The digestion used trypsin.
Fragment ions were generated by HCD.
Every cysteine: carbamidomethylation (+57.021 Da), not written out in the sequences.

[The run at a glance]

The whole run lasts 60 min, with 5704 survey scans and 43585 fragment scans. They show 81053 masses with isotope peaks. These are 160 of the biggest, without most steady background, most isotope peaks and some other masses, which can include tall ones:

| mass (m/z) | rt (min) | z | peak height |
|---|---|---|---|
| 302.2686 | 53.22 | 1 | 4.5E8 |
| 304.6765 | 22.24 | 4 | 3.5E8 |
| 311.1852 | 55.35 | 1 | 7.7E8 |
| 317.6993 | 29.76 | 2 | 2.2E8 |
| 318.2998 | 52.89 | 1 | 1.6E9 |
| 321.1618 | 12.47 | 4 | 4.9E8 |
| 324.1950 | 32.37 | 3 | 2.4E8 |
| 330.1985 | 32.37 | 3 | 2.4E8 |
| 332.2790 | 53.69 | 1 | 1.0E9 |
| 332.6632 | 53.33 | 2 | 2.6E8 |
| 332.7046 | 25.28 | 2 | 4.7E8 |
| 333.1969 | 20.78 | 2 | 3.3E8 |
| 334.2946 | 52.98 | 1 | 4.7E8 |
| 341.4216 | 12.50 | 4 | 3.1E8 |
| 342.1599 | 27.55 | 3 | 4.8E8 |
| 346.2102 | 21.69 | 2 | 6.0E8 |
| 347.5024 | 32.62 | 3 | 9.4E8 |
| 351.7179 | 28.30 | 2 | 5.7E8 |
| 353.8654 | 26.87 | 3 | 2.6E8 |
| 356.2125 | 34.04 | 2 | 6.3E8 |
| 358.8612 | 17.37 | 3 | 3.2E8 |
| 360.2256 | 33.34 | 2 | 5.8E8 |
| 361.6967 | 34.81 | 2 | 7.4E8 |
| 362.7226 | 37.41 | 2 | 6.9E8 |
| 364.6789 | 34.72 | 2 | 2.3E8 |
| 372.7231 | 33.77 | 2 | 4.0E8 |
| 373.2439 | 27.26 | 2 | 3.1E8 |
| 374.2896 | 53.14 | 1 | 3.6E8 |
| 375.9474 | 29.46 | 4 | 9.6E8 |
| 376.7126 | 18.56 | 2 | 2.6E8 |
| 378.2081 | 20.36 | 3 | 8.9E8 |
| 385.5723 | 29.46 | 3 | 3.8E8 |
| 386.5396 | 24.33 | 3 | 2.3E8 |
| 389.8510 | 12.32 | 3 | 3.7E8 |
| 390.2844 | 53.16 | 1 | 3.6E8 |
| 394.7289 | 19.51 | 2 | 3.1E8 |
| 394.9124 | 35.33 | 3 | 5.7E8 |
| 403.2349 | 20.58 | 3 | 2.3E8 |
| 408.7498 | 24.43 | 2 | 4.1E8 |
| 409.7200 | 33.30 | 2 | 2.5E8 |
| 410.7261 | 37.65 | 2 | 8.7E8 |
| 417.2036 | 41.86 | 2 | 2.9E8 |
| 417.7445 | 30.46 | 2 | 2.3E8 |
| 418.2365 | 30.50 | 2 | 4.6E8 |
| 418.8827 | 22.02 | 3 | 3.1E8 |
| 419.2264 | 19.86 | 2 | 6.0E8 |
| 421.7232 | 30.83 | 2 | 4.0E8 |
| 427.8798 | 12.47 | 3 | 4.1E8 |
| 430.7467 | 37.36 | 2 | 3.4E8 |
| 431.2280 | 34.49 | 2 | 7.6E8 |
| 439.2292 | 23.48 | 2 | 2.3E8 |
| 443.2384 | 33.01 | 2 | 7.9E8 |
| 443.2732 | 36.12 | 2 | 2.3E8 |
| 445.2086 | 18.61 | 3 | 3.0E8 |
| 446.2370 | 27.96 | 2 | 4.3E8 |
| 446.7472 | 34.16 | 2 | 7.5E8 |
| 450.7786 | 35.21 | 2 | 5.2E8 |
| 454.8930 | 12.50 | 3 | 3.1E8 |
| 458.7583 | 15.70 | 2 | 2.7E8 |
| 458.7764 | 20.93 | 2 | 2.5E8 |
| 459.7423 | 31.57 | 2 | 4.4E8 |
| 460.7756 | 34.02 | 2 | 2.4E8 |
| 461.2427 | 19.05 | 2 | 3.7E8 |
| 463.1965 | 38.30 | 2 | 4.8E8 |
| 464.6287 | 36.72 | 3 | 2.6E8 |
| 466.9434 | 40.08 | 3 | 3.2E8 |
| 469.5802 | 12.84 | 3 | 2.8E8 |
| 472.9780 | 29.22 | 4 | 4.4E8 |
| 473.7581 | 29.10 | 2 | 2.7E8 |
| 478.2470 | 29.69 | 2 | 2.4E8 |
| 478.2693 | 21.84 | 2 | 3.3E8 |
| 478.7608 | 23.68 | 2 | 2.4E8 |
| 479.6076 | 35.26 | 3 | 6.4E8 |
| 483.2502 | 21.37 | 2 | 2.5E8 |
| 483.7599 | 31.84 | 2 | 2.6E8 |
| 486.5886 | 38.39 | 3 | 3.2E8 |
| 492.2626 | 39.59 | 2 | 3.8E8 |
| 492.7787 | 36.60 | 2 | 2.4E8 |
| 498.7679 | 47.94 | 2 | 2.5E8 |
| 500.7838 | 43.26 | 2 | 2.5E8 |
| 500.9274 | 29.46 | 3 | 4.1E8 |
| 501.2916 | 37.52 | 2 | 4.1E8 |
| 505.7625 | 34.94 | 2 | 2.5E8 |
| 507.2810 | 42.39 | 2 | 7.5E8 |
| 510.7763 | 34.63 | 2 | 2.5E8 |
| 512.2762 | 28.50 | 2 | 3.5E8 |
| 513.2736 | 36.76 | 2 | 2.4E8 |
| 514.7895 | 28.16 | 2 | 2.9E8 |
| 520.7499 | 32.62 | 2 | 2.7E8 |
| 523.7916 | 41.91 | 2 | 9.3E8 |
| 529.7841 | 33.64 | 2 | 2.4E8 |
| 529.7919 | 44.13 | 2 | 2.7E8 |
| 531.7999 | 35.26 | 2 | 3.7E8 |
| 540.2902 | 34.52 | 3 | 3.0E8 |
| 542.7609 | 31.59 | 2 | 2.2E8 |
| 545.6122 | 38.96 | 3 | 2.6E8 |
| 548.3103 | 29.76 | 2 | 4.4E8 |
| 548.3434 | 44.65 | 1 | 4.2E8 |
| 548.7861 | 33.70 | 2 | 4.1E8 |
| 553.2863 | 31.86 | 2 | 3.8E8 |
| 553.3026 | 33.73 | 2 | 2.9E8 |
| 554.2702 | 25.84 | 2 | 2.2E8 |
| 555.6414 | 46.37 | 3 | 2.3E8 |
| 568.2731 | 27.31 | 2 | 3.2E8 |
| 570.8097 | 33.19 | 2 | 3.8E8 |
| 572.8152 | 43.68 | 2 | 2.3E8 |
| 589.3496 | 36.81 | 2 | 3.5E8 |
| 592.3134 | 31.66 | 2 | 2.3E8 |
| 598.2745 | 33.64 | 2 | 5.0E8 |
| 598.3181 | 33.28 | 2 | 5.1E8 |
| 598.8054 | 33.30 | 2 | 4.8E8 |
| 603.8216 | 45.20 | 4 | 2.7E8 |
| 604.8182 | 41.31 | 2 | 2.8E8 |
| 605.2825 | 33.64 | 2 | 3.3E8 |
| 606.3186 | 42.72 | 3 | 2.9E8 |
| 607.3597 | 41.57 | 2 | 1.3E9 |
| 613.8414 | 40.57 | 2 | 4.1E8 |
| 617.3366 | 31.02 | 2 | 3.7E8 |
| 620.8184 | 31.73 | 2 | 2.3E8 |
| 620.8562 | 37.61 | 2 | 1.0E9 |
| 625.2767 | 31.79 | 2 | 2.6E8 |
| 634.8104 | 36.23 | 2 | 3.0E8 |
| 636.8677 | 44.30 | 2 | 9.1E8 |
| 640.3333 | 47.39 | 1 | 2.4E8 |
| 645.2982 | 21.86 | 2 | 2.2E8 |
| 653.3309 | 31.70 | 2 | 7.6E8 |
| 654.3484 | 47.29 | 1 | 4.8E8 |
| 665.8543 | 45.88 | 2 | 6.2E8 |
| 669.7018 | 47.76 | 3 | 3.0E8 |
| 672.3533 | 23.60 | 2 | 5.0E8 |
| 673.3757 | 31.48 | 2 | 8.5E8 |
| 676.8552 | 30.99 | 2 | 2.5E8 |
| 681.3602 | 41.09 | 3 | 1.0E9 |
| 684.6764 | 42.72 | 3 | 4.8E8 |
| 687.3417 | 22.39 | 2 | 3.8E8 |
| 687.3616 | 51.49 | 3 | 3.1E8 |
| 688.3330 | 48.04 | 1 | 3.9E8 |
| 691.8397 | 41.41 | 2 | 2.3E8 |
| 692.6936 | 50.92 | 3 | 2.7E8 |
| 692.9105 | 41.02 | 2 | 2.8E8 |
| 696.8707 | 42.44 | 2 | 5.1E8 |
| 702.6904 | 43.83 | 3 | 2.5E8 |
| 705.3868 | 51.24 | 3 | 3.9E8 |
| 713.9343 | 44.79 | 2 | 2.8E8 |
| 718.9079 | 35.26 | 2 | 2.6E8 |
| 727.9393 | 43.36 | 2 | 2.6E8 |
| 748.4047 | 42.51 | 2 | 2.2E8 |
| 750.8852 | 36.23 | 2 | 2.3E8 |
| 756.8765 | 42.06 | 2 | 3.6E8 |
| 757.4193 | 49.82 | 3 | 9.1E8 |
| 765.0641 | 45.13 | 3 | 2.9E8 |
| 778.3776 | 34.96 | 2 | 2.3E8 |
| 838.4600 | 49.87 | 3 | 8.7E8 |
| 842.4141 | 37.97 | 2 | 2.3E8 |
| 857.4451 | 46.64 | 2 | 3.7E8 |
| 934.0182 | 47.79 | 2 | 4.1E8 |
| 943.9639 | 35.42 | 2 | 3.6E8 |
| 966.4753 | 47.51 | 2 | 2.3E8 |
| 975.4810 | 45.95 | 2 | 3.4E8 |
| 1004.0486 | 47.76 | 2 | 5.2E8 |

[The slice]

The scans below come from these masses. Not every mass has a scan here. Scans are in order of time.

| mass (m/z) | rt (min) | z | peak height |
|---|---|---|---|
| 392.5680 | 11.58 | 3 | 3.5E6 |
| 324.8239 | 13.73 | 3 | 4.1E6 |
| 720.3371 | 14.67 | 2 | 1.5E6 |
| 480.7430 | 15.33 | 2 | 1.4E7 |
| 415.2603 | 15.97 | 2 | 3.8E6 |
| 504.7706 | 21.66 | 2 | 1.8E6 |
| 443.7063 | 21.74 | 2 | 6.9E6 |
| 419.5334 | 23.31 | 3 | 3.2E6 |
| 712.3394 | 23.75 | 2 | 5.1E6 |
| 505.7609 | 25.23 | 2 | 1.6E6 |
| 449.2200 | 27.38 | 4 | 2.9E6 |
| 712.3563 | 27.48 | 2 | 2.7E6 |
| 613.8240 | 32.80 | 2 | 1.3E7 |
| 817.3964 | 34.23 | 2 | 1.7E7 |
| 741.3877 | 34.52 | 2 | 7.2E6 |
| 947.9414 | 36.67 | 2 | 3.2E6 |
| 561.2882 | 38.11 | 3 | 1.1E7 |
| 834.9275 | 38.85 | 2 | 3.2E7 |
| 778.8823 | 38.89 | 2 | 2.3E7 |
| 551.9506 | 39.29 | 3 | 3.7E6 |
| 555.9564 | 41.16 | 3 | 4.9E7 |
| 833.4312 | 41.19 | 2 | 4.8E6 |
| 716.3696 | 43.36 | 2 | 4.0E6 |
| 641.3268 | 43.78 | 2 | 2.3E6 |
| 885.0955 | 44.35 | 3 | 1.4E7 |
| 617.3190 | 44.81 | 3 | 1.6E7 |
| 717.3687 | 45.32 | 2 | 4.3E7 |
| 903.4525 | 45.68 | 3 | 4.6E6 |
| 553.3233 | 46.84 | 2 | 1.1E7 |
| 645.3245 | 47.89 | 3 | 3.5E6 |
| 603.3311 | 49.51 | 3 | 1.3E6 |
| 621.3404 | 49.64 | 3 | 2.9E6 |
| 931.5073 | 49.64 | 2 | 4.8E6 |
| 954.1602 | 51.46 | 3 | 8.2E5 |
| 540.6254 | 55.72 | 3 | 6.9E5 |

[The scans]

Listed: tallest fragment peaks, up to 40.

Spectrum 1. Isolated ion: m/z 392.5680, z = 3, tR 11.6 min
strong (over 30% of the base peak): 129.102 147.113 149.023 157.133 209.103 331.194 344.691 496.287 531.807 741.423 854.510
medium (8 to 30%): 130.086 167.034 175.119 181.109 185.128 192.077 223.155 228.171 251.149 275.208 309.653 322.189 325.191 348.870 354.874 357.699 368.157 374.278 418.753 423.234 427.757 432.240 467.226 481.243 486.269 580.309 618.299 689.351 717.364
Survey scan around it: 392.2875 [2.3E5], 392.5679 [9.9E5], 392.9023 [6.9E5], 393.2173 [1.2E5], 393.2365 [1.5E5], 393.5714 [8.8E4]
Interpreted peaks: 129.102 = y1-H2O, 331.194 = y8+++, 496.287 = y8++, 147.113 = y1, 741.423 = y6, 157.133 = a2, 854.510 = y7, 531.807 = y9++, 354.874 = y9+++, 322.189 = b3, 130.086 = y1-NH3, 275.208 = y2, 427.757 = y7++, 423.234 = int(AHLT), 481.243 = int(HLTE), 185.128 = b2, 467.226 = int(TEHV), 374.278 = y3, 368.157 = int(TEH), 418.753 = y7-H2O++
Peptide call: IAHLTEHVKK
Estimated probability: 0.98

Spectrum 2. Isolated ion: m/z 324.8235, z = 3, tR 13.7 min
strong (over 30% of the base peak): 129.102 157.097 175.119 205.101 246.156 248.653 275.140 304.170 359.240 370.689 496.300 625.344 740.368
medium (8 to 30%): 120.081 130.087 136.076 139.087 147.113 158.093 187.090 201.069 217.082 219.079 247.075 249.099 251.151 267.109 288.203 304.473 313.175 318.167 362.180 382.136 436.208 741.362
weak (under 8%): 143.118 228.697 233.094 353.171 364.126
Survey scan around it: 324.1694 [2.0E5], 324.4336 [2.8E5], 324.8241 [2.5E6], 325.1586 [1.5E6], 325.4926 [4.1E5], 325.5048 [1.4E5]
Interpreted peaks: 248.653 = y4++, 359.240 = y3, 246.156 = y2, 496.300 = y4, 370.689 = y6++, 175.119 = y1, 740.368 = y6, 304.170 = y5-H2O++, 205.101 = a2, 625.344 = y5, 436.208 = y7++, 249.099 = int(EH-H2O), 247.075 = int(MD), 382.136 = int(DEH), 313.175 = y5++, 267.109 = int(EH), 219.079 = int(MD-CO), 158.093 = y1-NH3, 251.151 = int(HL), 364.126 = int(DEH-H2O), 233.094 = b2
Peptide call: TMDEHLAR
Estimated probability: 0.99

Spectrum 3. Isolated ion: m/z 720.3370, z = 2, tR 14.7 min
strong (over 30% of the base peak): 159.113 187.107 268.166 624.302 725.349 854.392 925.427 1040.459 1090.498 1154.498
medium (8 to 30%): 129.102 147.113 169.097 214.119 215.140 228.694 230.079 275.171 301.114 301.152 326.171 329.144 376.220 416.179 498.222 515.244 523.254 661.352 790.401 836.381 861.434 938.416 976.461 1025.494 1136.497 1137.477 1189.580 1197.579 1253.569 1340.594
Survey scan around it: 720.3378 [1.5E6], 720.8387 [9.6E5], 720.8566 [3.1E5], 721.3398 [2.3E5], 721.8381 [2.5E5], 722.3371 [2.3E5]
Interpreted peaks: 1154.498 = y10, 187.107 = b2, 854.392 = y7, 925.427 = y8, 159.113 = a2, 725.349 = y6, 1040.459 = y9, 1090.498 = y10-CH4SO, 268.166 = b3-H2O, 624.302 = y5, 169.097 = b2-H2O, 861.434 = y8-CH4SO, 661.352 = y6-CH4SO, 976.461 = y9-CH4SO, 230.079 = int(ND), 329.144 = int(VND), 376.220 = y3, 523.254 = y4, 214.119 = int(VN), 301.114 = int(NDA), 1253.569 = y11, 129.102 = y1-H2O, 147.113 = y1, 416.179 = int(SVND), 1340.594 = y12, 1137.477 = y10-NH3, 836.381 = y7-H2O, 301.152 = int(SVN), 498.222 = b5-NH3, 275.171 = y2, 515.244 = b5, 1136.497 = y10-H2O
Peptide call: VSVNDAETTM(+15.99)TQK
Estimated probability: 0.99

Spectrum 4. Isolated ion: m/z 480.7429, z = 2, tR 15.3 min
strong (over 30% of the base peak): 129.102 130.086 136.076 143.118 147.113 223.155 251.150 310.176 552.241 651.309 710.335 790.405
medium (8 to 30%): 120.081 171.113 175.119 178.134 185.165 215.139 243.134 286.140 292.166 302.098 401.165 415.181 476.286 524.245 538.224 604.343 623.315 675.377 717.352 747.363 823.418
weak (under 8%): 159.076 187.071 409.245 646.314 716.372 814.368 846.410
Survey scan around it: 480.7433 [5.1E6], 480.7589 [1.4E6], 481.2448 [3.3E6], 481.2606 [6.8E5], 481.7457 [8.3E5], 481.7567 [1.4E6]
Interpreted peaks: 136.076 = Imm-Y, 143.118 = int(AV-CO), 223.155 = a2, 552.241 = b5, 147.113 = y1, 310.176 = y2, 129.102 = y1-H2O, 651.309 = b6, 130.086 = y1-NH3, 251.150 = b2, 710.335 = y6, 623.315 = a6, 171.113 = int(AV), 823.418 = y7, 302.098 = int(DDA), 401.165 = int(DDAV), 286.140 = int(DAV), 524.245 = a5, 415.181 = int(IDDA), 292.166 = y2-H2O, 187.071 = int(DA), 409.245 = y3, 814.368 = b7, 159.076 = int(DA-CO)
Peptide call: HIDDAVYK
Estimated probability: 0.99

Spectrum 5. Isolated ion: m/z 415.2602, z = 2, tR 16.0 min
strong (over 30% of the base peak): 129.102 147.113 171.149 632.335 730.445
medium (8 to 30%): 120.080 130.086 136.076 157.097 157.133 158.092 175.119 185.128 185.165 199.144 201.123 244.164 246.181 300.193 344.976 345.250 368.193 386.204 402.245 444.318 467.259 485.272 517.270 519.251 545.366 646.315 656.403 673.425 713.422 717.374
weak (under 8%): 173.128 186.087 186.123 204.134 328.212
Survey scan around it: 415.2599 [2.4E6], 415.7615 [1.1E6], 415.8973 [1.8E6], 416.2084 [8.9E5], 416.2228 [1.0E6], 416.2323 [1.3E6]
Interpreted peaks: 730.445 = y7, 129.102 = a2, 147.113 = y1, 171.149 = int(VV-CO), 545.366 = y5, 130.086 = y1-NH3, 157.097 = b2, 246.181 = y2, 199.144 = int(VV), 673.425 = y6, 345.250 = y3, 201.123 = int(TV), 713.422 = y7-NH3, 368.193 = b4-H2O, 485.272 = b5, 467.259 = b5-H2O, 386.204 = b4, 300.193 = int(TVV), 444.318 = y4, 656.403 = y6-NH3, 158.092 = int(GQ-CO), 328.212 = y6-H2O++, 186.087 = int(GQ), 173.128 = int(TV-CO)
Peptide call: VGQTVVVK
Estimated probability: 0.99

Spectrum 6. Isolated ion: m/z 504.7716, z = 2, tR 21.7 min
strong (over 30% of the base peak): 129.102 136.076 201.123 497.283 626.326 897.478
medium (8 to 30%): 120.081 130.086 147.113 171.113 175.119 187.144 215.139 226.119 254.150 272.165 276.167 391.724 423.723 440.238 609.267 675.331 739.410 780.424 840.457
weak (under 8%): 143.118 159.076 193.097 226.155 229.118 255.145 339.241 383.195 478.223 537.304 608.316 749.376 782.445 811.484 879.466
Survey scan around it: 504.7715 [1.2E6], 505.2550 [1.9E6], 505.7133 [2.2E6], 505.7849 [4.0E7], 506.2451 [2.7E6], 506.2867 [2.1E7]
Interpreted peaks: 136.076 = Imm-Y, 201.123 = a2, 129.102 = y1-H2O, 147.113 = y1, 130.086 = y1-NH3, 780.424 = y6, 537.304 = y4, 229.118 = b2
Peptide call: DLDKYNLK
Estimated probability: 0.55

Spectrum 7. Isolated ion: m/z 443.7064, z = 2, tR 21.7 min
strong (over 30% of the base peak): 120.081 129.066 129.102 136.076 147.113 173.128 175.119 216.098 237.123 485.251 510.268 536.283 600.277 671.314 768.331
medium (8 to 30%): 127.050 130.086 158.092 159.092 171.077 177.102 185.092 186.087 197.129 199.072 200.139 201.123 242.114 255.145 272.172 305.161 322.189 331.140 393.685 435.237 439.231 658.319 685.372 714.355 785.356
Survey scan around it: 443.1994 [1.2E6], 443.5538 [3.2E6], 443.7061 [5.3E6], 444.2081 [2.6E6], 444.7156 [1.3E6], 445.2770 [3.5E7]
Interpreted peaks: 136.076 = Imm-Y, 671.314 = y5, 485.251 = y3, 120.081 = Imm-F, 175.119 = y1, 600.277 = y4, 216.098 = b2, 768.331 = y6-NH3, 785.356 = y6, 186.087 = int(NA), 158.092 = y1-NH3, 322.189 = y2, 199.072 = b2-NH3, 305.161 = y2-NH3
Peptide call: TNADYFR
Estimated probability: 0.99

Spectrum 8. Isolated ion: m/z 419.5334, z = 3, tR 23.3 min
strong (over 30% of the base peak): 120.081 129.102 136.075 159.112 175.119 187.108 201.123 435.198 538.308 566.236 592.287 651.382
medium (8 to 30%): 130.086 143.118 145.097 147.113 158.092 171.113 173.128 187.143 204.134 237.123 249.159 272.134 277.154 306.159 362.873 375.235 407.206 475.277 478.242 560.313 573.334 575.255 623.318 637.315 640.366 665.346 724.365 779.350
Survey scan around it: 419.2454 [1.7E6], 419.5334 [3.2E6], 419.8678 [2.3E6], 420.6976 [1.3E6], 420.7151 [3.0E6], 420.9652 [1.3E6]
Interpreted peaks: 136.075 = Imm-Y, 175.119 = y1, 566.236 = b4, 592.287 = y5, 435.198 = b3, 478.242 = y4, 407.206 = y3, 575.255 = y5-NH3, 306.159 = y2, 158.092 = y1-NH3, 272.134 = b2, 779.350 = b6
Peptide call: DRYMVNATMR
Estimated probability: 0.99

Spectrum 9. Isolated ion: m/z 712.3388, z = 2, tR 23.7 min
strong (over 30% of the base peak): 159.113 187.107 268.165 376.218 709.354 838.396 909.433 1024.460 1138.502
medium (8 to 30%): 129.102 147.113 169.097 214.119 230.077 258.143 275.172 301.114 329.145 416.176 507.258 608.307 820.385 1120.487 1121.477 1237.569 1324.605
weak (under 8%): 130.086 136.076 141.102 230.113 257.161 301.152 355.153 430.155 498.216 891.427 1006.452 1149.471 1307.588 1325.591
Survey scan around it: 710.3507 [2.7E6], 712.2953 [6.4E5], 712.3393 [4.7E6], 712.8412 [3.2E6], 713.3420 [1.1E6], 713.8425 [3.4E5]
Relative to scan 3, this peptide measures about 16.00 Da lighter. Recurring here: that scan's b2, y1, y2 and y3. Shifted by that mass: that scan's y4 to 507.258, y5 to 608.307, y6 to 709.354, y7 to 838.396, y8 to 909.433.
Interpreted peaks: 1138.502 = y10, 159.113 = a2, 187.107 = b2, 1024.460 = y9, 909.433 = y8, 838.396 = y7, 709.354 = y6, 376.218 = y3, 268.165 = b3-H2O, 608.307 = y5, 169.097 = b2-H2O, 507.258 = y4, 1237.569 = y11, 1324.605 = y12, 1121.477 = y10-NH3, 147.113 = y1, 129.102 = y1-H2O, 230.077 = int(ND), 214.119 = int(VN), 329.145 = int(VND), 820.385 = y7-H2O, 258.143 = y2-NH3, 275.172 = y2, 301.114 = int(NDA), 1120.487 = y10-H2O, 416.176 = int(SVND), 498.216 = b5-NH3, 301.152 = int(SVN), 130.086 = y1-NH3, 430.155 = int(NDAE), 1307.588 = y12-NH3, 230.113 = int(TQ), 1006.452 = y9-H2O, 891.427 = y8-H2O, 257.161 = y2-H2O
Peptide call: VSVNDAETTMTQK
Estimated probability: 0.99

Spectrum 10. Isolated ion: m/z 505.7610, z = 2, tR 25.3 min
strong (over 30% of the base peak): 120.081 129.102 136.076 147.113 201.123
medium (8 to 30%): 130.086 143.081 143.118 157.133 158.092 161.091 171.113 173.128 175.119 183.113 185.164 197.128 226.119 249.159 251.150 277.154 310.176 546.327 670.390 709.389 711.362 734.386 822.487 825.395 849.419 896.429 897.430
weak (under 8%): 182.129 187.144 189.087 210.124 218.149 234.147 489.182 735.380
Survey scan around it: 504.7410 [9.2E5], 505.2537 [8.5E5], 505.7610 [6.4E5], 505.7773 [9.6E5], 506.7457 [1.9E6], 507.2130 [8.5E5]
Interpreted peaks: none
Peptide call: unidentified

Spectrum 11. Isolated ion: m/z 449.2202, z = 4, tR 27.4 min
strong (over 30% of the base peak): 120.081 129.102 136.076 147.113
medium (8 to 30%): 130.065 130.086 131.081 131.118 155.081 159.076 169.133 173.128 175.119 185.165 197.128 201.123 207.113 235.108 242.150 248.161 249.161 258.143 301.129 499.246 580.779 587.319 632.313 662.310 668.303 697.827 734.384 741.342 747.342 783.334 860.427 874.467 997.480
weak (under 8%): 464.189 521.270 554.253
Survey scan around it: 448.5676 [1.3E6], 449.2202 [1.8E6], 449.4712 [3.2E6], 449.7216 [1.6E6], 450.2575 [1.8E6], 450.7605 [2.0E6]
Interpreted peaks: 136.076 = Imm-Y, 129.102 = y1-H2O, 147.113 = y1, 131.081 = int(AS-CO), 860.427 = y7, 747.342 = y6, 499.246 = y8++, 130.086 = y1-NH3, 159.076 = int(AS), 662.310 = y10++, 632.313 = y5, 741.342 = y12++, 580.779 = y9++, 997.480 = y8, 242.150 = b2, 235.108 = int(AY), 697.827 = y11++, 258.143 = y2-NH3, 301.129 = int(YH), 207.113 = int(AY-CO)
Peptide call: IQASAYYHIDYGHQK
Estimated probability: 0.99

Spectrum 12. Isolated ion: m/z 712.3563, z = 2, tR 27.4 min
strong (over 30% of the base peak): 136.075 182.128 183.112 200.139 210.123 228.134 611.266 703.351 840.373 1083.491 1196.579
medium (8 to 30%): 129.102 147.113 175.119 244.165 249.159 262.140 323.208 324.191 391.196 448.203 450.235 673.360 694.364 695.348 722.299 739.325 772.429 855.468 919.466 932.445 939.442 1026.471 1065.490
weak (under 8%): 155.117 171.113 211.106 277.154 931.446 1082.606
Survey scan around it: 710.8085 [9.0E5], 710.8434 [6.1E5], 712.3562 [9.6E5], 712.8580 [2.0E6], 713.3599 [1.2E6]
Interpreted peaks: 200.139 = a2, 1083.491 = y10, 1196.579 = y11, 840.373 = y7, 228.134 = b2, 703.351 = precursor-H2O++, 611.266 = y5, 210.123 = b2-H2O, 136.075 = Imm-Y, 448.203 = y4, 1026.471 = y9, 939.442 = y8, 129.102 = y1-H2O, 262.140 = y2, 739.325 = y6, 324.191 = b3-NH3, 147.113 = y1, 323.208 = b3-H2O, 722.299 = y6-NH3, 1065.490 = y10-H2O, 211.106 = b2-NH3, 171.113 = int(IG)
Peptide call: QVIGSVTQYGEDK
Estimated probability: 0.99

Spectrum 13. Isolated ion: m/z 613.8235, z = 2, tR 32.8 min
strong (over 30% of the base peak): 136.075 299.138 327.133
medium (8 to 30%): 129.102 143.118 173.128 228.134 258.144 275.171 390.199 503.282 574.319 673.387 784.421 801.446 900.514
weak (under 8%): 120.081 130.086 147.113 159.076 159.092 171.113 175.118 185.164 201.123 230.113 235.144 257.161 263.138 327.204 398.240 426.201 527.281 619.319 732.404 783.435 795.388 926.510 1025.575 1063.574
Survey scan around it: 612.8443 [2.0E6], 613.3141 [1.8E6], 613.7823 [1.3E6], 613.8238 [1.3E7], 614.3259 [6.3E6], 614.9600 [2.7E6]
Interpreted peaks: 136.075 = Imm-Y, 299.138 = a2, 327.133 = b2, 900.514 = y8, 673.387 = y6, 574.319 = y5, 801.446 = y7, 784.421 = y7-NH3, 228.134 = int(VQ), 129.102 = y1-H2O, 275.171 = y2, 390.199 = y3, 143.118 = int(VA-CO), 258.144 = y2-NH3, 503.282 = y4, 147.113 = y1, 235.144 = int(YV-CO), 171.113 = int(VA), 257.161 = y2-H2O, 1063.574 = y9, 130.086 = y1-NH3, 783.435 = y7-H2O, 426.201 = b3, 327.204 = int(VQV), 263.138 = int(YV), 398.240 = int(VQVA)
Peptide call: YYVQVALDQK
Estimated probability: 0.99

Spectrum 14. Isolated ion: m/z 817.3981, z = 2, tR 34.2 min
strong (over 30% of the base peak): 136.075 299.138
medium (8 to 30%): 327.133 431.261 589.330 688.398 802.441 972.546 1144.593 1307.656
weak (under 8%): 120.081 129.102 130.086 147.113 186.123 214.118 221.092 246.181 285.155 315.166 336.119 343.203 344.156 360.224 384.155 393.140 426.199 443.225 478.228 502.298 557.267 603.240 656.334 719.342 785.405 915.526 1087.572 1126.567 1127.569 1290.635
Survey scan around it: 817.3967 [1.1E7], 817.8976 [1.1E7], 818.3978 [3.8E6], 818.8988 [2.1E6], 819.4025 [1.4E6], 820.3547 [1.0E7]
Interpreted peaks: none
Peptide call: unidentified

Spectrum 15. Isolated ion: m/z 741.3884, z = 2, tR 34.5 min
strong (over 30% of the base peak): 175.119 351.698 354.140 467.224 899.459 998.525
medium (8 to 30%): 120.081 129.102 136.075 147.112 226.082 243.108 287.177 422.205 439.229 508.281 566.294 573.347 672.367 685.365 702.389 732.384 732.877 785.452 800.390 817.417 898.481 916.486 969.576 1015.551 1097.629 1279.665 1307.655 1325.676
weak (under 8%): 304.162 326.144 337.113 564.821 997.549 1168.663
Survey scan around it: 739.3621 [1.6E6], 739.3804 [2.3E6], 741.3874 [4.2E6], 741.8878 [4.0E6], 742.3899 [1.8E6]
Interpreted peaks: 354.140 = b3, 467.224 = b4, 899.459 = y7-NH3, 175.119 = y1, 998.525 = y8-NH3, 898.481 = y7-H2O, 800.390 = y6-NH3, 439.229 = a4, 702.389 = y5, 732.877 = precursor-NH3++, 916.486 = y7, 566.294 = b5, 1015.551 = y8, 226.082 = b2, 817.417 = y6, 1307.655 = b11, 573.347 = y4, 243.108 = int(NQ), 508.281 = y8++, 685.365 = y5-NH3, 732.384 = precursor-H2O++, 1279.665 = a11, 326.144 = a3, 564.821 = y9++, 304.162 = y2, 337.113 = b3-NH3, 997.549 = y8-H2O
Peptide call: (-17.03)-QNQIVVDEIRER
Estimated probability: 0.99

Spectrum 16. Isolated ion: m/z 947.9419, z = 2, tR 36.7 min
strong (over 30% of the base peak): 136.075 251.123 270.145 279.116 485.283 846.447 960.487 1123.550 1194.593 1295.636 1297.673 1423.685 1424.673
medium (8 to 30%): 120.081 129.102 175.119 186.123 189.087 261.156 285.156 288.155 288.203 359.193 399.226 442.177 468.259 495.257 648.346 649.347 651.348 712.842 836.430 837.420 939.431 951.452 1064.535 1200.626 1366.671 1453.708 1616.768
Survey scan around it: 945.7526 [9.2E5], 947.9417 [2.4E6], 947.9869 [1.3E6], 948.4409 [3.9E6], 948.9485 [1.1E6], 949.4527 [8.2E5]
Interpreted peaks: 846.447 = y7, 1123.550 = y9, 485.283 = y4, 960.487 = y8, 1295.636 = y11, 251.123 = a2, 1194.593 = y10, 136.075 = Imm-Y, 279.116 = b2, 1453.708 = y13, 1366.671 = y12, 175.119 = y1, 120.081 = Imm-F, 648.346 = y5, 468.259 = y4-NH3, 442.177 = b3, 1616.768 = y14, 939.431 = precursor-NH3++
Peptide call: MFYSATAYNPTYPNVR
Estimated probability: 0.99

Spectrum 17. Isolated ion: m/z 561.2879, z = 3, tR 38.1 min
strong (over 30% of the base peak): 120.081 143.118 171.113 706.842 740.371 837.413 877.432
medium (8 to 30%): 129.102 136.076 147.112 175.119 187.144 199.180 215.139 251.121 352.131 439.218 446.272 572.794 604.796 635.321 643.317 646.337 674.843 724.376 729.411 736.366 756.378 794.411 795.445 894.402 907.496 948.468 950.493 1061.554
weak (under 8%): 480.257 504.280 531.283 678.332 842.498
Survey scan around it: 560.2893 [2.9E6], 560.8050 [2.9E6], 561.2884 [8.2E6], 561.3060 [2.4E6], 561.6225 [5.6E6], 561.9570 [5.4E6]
Interpreted peaks: 740.371 = y6, 143.118 = a2, 171.113 = b2, 877.432 = y7, 706.842 = y12++, 120.081 = Imm-F, 674.843 = y12-CH4SO++, 948.468 = y8, 175.119 = y1, 136.076 = Imm-Y, 1061.554 = y9, 724.376 = y13-CH4SO++, 352.131 = int(GFM(+15.99)), 604.796 = y10++, 756.378 = y13++, 572.794 = y10-CH4SO++, 646.337 = y11-CH4SO++, 643.317 = y5, 439.218 = y7++, 480.257 = y4, 531.283 = y9++, 678.332 = y11++
Peptide call: VAVGFM(+15.99)LAHPYGFTR
Estimated probability: 0.99

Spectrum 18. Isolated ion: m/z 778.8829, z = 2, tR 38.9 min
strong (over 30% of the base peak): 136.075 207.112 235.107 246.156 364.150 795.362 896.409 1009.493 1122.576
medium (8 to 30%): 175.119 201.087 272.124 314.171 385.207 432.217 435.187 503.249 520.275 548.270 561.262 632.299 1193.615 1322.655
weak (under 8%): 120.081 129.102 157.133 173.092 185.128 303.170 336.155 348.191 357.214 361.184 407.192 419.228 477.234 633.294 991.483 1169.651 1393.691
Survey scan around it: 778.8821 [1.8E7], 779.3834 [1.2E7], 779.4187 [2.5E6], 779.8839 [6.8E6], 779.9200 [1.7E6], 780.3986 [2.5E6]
Interpreted peaks: 896.409 = y8, 1009.493 = y9, 246.156 = y2, 136.075 = Imm-Y, 795.362 = y7, 235.107 = b2, 1122.576 = y10, 207.112 = a2, 364.150 = b3, 435.187 = b4, 632.299 = y6, 1193.615 = y11, 272.124 = int(AEA), 201.087 = int(AE), 1322.655 = y12, 432.217 = y4, 520.275 = a5, 548.270 = b5, 175.119 = y1, 385.207 = int(AEAL), 561.262 = y5, 314.171 = int(EAL), 991.483 = y9-H2O, 185.128 = int(AL), 1393.691 = y13, 336.155 = a3, 361.184 = y3, 173.092 = int(AE-CO), 157.133 = int(AL-CO), 407.192 = a4
Peptide call: YAEALLTYAEADAR
Estimated probability: 0.99

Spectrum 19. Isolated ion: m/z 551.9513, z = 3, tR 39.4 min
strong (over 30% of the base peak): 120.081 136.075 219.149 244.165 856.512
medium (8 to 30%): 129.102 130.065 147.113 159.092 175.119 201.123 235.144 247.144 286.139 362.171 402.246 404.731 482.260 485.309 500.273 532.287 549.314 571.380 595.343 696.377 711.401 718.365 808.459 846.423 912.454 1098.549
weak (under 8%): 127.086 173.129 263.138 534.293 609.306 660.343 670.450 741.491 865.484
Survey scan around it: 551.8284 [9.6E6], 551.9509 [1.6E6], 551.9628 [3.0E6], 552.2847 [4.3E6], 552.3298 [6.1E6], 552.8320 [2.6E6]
Interpreted peaks: 120.081 = Imm-F, 136.075 = Imm-Y, 235.144 = a2, 532.287 = y4-NH3, 549.314 = y4, 696.377 = y5, 1098.549 = y9, 402.246 = y3, 912.454 = y7, 175.119 = y1, 263.138 = b2, 609.306 = y10-H2O++
Peptide call: YVVGHSVSEFFLNR
Estimated probability: 0.99
Probably mixed in: FVDAVLTIPK/2 at m/z 551.83, with 147.113 = y1, 244.165 = y2, 247.144 = b2, 362.171 = b3, 571.380 = y5, 670.450 = y6, 856.512 = y8

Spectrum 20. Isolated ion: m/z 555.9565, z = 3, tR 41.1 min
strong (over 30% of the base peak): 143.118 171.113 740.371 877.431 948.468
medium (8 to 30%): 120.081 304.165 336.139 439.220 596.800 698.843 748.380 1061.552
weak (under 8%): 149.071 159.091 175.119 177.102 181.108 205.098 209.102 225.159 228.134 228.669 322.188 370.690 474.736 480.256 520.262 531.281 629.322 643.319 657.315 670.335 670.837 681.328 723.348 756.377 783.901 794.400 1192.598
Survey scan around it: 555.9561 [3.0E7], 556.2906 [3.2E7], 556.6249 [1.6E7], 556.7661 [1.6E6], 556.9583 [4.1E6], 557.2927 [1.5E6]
Against scan 17, the neutral mass is about 15.99 Da lighter. Recurring here: scan 17's y4, y5, y6, y7, y7++, y8, y9 and y9++. Moved by the same mass, divided by the ion's charge: that scan's y10++ to 596.800, y11++ to 670.335, y12++ to 698.843, y13++ to 748.380.
Interpreted peaks: 740.371 = y6, 171.113 = b2, 143.118 = a2, 877.431 = y7, 948.468 = y8, 698.843 = y12++, 120.081 = Imm-F, 1061.552 = y9, 336.139 = int(GFM), 439.220 = y7++, 748.380 = y13++, 304.165 = int(VGF), 596.800 = y10++, 531.281 = y9++, 1192.598 = y10, 643.319 = y5, 209.102 = int(AH), 175.119 = y1, 783.901 = y14++, 670.837 = y11++ 13C, 205.098 = int(GF), 670.335 = y11++, 480.256 = y4, 474.736 = y8++, 177.102 = int(GF-CO), 228.134 = int(AVG), 370.690 = y6++, 723.348 = y6-NH3, 322.188 = int(LAH), 181.108 = int(AH-CO)
Peptide call: VAVGFMLAHPYGFTR
Estimated probability: 0.99

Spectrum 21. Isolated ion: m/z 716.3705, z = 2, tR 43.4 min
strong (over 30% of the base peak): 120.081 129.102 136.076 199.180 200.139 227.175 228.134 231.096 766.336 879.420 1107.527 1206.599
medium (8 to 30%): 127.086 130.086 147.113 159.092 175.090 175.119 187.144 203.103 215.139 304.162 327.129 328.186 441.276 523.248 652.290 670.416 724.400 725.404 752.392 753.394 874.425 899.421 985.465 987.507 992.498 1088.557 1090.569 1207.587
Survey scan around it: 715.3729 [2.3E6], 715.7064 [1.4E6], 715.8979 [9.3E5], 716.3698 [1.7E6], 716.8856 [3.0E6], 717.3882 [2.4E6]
Interpreted peaks: 231.096 = b2, 874.425 = y7, 1088.557 = y9, 175.119 = y1, 987.507 = y8, 203.103 = a2, 304.162 = y2
Peptide call: TELTLNDILDER
Estimated probability: 0.90

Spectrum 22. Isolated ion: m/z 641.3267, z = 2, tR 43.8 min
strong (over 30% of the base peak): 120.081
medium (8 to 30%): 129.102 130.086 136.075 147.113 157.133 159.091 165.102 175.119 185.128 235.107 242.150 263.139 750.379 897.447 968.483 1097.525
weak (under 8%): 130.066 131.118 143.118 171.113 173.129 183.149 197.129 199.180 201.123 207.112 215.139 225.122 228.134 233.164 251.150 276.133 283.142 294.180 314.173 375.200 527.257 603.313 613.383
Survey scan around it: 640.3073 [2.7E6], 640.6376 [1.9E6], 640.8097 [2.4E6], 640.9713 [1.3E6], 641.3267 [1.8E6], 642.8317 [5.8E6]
Interpreted peaks: 120.081 = Imm-F, 157.133 = a2, 750.379 = y6, 185.128 = b2, 968.483 = y8, 175.119 = y1, 897.447 = y7, 1097.525 = y9, 603.313 = y5, 314.173 = b3, 375.200 = y3
Peptide call: ALEAFFLDEAR
Estimated probability: 0.99

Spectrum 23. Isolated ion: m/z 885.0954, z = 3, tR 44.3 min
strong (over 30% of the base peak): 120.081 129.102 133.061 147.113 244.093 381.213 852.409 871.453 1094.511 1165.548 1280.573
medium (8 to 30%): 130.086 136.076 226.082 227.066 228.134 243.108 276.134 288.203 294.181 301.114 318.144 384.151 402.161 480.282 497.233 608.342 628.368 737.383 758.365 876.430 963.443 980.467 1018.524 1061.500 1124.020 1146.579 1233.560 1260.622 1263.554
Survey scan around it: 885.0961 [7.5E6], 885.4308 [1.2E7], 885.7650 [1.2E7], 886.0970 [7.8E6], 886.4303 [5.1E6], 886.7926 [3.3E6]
Interpreted peaks: 120.081 = Imm-F, 244.093 = b2, 1280.573 = y11, 381.213 = y3, 852.409 = y7, 1094.511 = y9, 1165.548 = y10, 871.453 = b8, 129.102 = y1-H2O, 147.113 = y1, 1018.524 = b9, 227.066 = b2-NH3, 737.383 = y6, 980.467 = y8, 480.282 = y4, 301.114 = b3, 226.082 = b2-H2O, 294.181 = y2, 402.161 = b4, 608.342 = y5, 384.151 = b4-H2O, 1263.554 = y11-NH3, 1146.579 = b10, 963.443 = y8-NH3, 276.134 = int(FQ), 130.086 = y1-NH3, 243.108 = int(QN), 228.134 = int(NL), 497.233 = b5-H2O, 758.365 = b7, 1061.500 = y18-NH3++, 1260.622 = b11
Peptide call: DQGTIDKIFQNLDANQDEQVSFK
Estimated probability: 0.99

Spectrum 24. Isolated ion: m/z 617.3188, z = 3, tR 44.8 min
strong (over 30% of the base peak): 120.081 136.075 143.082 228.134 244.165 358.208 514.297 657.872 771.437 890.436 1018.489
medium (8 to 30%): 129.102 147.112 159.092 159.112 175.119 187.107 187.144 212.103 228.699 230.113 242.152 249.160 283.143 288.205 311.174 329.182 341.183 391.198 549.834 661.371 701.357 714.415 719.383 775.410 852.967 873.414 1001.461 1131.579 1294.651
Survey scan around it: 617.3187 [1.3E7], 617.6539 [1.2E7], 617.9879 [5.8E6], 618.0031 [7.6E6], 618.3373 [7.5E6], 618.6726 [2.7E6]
Interpreted peaks: 120.081 = Imm-F, 136.075 = Imm-Y, 514.297 = y5, 244.165 = y2, 890.436 = y8, 228.134 = int(VQ), 358.208 = y3, 1018.489 = y9, 143.082 = b2, 661.371 = y6, 311.174 = b4-H2O, 1001.461 = y9-NH3, 775.410 = y7, 159.112 = int(SV-CO), 212.103 = b3-H2O, 341.183 = y3-NH3, 147.112 = y1, 129.102 = y1-H2O, 1131.579 = y10, 329.182 = b4, 1294.651 = y11, 230.113 = b3, 187.107 = int(SV), 873.414 = y8-NH3, 242.152 = int(LQ), 701.357 = b7-H2O, 391.198 = int(VQY)
Peptide call: AASVVQYLQDNFGVNPK
Estimated probability: 0.99

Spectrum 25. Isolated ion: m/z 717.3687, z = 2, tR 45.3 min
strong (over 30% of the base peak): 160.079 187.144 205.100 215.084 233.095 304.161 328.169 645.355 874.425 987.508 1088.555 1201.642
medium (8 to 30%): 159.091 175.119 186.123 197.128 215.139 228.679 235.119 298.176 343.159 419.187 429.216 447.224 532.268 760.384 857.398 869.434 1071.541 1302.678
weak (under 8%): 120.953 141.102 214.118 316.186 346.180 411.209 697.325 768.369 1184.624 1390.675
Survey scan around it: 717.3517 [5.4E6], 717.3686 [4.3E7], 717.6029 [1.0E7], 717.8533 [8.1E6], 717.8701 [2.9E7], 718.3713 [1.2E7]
Interpreted peaks: 1088.555 = y9, 874.425 = y7, 987.508 = y8, 304.161 = y2, 1201.642 = y10, 645.355 = y5, 187.144 = int(LT-CO), 760.384 = y6, 215.139 = int(LT), 175.119 = y1, 532.268 = y4, 419.187 = y3, 857.398 = y7-NH3, 197.128 = int(LT-H2O), 343.159 = int(LND), 316.186 = a3, 1184.624 = y10-NH3
Peptide call: TELTLNDILDER via the M+2 peak
Estimated probability: 0.90

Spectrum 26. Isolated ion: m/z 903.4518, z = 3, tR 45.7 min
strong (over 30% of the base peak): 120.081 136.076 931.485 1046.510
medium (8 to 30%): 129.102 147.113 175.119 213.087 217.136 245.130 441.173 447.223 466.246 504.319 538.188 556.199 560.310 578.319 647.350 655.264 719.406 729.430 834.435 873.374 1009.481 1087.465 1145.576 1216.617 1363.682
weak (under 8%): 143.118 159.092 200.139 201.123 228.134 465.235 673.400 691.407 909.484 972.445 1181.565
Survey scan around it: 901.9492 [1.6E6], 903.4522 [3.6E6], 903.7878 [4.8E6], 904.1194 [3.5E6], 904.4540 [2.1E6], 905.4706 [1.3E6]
Interpreted peaks: 931.485 = y9, 120.081 = Imm-F, 1046.510 = y10, 136.076 = Imm-Y, 719.406 = y7, 556.199 = int(PGNGDD), 466.246 = y9++, 1145.576 = y11, 560.310 = b5-H2O, 1216.617 = y12, 175.119 = y1, 447.223 = b4-H2O, 578.319 = b5, 834.435 = y8, 1363.682 = y13, 441.173 = int(PGNGD), 1009.481 = y20++, 213.087 = int(DP), 691.407 = b6, 465.235 = b4, 201.123 = int(SL)
Peptide call: ITYSLLPGNGDDVFAVDPDSGTVTVR
Estimated probability: 0.90

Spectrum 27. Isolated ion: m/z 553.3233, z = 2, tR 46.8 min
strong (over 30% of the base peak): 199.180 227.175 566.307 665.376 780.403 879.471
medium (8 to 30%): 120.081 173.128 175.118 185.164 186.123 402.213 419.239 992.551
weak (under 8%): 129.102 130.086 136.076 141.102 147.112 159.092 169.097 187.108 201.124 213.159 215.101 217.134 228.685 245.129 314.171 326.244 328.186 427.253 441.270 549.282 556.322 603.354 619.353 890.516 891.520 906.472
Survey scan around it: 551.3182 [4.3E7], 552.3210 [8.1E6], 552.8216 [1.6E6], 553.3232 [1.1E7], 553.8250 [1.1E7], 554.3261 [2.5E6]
Interpreted peaks: 879.471 = y7, 199.180 = a2, 780.403 = y6, 227.175 = b2, 665.376 = y5, 566.307 = y4, 419.239 = y3, 402.213 = y3-NH3, 992.551 = y8, 175.118 = y1, 120.081 = Imm-F, 185.164 = int(LV-CO), 215.101 = int(VD), 328.186 = int(LVD), 441.270 = b4, 213.159 = int(LV), 314.171 = int(VDV), 549.282 = y4-NH3, 187.108 = int(VD-CO), 245.129 = int(FP), 217.134 = int(FP-CO), 427.253 = int(LVDV), 326.244 = b3
Peptide call: LLVDVFPFR
Estimated probability: 0.99

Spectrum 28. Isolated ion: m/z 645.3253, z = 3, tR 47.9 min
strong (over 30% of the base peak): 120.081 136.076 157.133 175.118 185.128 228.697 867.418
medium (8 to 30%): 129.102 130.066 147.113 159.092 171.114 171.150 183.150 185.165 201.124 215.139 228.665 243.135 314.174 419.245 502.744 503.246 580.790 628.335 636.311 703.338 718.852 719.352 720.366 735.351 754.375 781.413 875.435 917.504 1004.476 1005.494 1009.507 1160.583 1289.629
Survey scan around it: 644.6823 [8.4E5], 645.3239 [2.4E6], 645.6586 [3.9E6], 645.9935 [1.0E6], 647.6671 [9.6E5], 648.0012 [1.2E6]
Interpreted peaks: 120.081 = Imm-F, 157.133 = a2, 185.128 = b2, 175.118 = y1, 867.418 = y6, 1004.476 = y7, 215.139 = int(IE-CO), 754.375 = y12++, 159.092 = Imm-W, 314.174 = b3, 1160.583 = y9, 243.135 = int(IE), 875.435 = y14++, 580.790 = y9++, 636.311 = y10-H2O++, 720.366 = y5, 719.352 = y11++ 13C, 718.852 = y11++, 419.245 = y3, 503.246 = y7++ 13C, 1289.629 = y10, 502.744 = y7++, 703.338 = y5-NH3
Peptide call: AIELAFEGVHFWDLMR
Estimated probability: 0.99

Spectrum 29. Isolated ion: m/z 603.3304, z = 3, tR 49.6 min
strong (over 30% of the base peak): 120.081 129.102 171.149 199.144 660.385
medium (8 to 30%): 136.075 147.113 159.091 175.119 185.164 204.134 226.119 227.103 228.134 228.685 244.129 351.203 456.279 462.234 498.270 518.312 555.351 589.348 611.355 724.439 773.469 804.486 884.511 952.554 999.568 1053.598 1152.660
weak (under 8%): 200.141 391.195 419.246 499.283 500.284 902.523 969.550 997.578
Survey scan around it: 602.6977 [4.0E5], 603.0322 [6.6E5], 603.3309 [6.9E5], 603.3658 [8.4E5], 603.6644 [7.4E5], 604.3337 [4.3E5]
Interpreted peaks: 660.385 = y6, 136.075 = Imm-Y, 589.348 = y5, 999.568 = y9, 773.469 = y7, 228.134 = b2, 518.312 = y4, 175.119 = y1, 884.511 = y8-H2O, 462.234 = int(NYLA), 391.195 = b3, 902.523 = y8, 419.246 = y3, 500.284 = y9++, 200.141 = a2
Peptide call: INYLAYAPEIAAVMLR
Estimated probability: 0.99

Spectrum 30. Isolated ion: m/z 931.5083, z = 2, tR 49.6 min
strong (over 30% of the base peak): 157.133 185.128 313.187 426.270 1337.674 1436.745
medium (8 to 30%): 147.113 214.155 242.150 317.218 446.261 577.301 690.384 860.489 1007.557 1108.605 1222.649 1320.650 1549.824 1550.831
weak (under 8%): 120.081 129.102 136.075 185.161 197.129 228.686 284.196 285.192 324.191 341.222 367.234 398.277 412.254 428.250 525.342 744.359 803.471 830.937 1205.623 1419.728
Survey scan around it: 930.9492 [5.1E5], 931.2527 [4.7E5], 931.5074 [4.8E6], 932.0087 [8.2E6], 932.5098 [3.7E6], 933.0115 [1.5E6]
Interpreted peaks: 313.187 = b3, 1337.674 = y12, 1436.745 = y13, 157.133 = a2, 426.270 = b4, 185.128 = b2, 860.489 = y8, 242.150 = int(LQ), 1007.557 = y9, 577.301 = y5, 690.384 = y6, 1222.649 = y11, 317.218 = y3, 446.261 = y4, 214.155 = int(LQ-CO), 1550.831 = y14 13C, 1549.824 = y14, 1108.605 = y10, 147.113 = y1, 1320.650 = y12-NH3, 1419.728 = y13-NH3, 803.471 = y7, 398.277 = a4, 129.102 = y1-H2O, 525.342 = b5, 830.937 = y15-NH3++, 120.081 = Imm-F, 284.196 = int(GLL), 1205.623 = y11-NH3, 428.250 = y4-H2O, 285.192 = a3
Peptide call: ALQLVDNTFGLLMEGLK
Estimated probability: 0.99

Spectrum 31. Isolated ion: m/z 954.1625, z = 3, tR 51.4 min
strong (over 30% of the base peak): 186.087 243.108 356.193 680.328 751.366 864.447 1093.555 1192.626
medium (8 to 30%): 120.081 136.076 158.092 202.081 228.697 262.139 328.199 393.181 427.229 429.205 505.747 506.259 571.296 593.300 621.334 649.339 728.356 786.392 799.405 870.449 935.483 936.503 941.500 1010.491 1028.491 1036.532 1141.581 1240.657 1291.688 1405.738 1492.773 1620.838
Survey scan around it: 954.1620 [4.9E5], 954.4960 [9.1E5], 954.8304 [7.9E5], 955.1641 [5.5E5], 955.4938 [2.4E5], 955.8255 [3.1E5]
Interpreted peaks: 1093.555 = y11, 1192.626 = y12, 186.087 = b2, 243.108 = b3, 751.366 = y7, 356.193 = b4, 864.447 = y8, 680.328 = y6, 935.483 = y9, 1036.532 = y10, 1010.491 = b12-H2O, 1620.838 = y17, 1141.581 = b13, 728.356 = b8, 427.229 = b5, 1291.688 = y13, 506.259 = y4, 799.405 = b9, 328.199 = a4, 158.092 = a2, 1028.491 = b12, 593.300 = y5, 1240.657 = b14, 1492.773 = y15, 393.181 = y3, 202.081 = int(SN), 262.139 = y2, 1405.738 = y14
Peptide call: NAGIASDVAASALVGASNVVGTAIASSLMDK
Estimated probability: 0.99

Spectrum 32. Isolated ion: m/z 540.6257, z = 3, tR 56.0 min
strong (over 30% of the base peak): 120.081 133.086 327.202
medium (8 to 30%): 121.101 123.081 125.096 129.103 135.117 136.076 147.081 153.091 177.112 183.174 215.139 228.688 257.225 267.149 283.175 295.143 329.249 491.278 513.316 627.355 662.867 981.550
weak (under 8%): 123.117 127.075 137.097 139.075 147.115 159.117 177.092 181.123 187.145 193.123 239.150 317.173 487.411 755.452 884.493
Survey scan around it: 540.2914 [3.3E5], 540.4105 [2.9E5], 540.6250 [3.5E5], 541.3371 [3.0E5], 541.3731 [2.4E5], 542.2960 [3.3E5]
Interpreted peaks: none
Peptide call: none found

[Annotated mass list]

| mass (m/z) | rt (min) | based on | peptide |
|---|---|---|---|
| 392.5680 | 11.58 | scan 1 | IAHLTEHVKK |
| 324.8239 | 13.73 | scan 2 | TMDEHLAR |
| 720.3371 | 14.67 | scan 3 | VSVNDAETTM(+15.99)TQK |
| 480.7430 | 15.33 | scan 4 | HIDDAVYK |
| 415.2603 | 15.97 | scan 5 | VGQTVVVK |
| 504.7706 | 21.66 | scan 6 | DLDKYNLK (uncertain) |
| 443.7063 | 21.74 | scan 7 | TNADYFR |
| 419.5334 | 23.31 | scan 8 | DRYMVNATMR |
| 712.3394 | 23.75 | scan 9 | VSVNDAETTMTQK |
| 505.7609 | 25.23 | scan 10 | unknown |
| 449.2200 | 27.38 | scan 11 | IQASAYYHIDYGHQK |
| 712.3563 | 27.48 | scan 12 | QVIGSVTQYGEDK |
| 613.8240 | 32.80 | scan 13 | YYVQVALDQK |
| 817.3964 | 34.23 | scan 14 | unknown |
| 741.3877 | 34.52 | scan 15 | (-17.03)-QNQIVVDEIRER |
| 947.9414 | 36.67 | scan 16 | MFYSATAYNPTYPNVR |
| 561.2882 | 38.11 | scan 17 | VAVGFM(+15.99)LAHPYGFTR |
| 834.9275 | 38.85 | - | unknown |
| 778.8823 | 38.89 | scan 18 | YAEALLTYAEADAR |
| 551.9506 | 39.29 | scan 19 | YVVGHSVSEFFLNR |
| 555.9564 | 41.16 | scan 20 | VAVGFMLAHPYGFTR |
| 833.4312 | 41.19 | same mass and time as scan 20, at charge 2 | VAVGFMLAHPYGFTR |
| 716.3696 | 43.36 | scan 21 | TELTLNDILDER |
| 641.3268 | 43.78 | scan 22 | ALEAFFLDEAR |
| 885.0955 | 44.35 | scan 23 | DQGTIDKIFQNLDANQDEQVSFK |
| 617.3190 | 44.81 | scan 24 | AASVVQYLQDNFGVNPK |
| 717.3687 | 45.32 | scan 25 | TELTLNDILDER via the M+2 peak |
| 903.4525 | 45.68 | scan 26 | ITYSLLPGNGDDVFAVDPDSGTVTVR |
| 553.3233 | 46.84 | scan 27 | LLVDVFPFR |
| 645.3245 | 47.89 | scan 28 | AIELAFEGVHFWDLMR |
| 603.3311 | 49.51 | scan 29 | INYLAYAPEIAAVMLR |
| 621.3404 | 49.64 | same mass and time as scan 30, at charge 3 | ALQLVDNTFGLLMEGLK |
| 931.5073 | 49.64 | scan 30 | ALQLVDNTFGLLMEGLK |
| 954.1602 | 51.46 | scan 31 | NAGIASDVAASALVGASNVVGTAIASSLMDK |
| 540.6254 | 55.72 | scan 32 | unknown |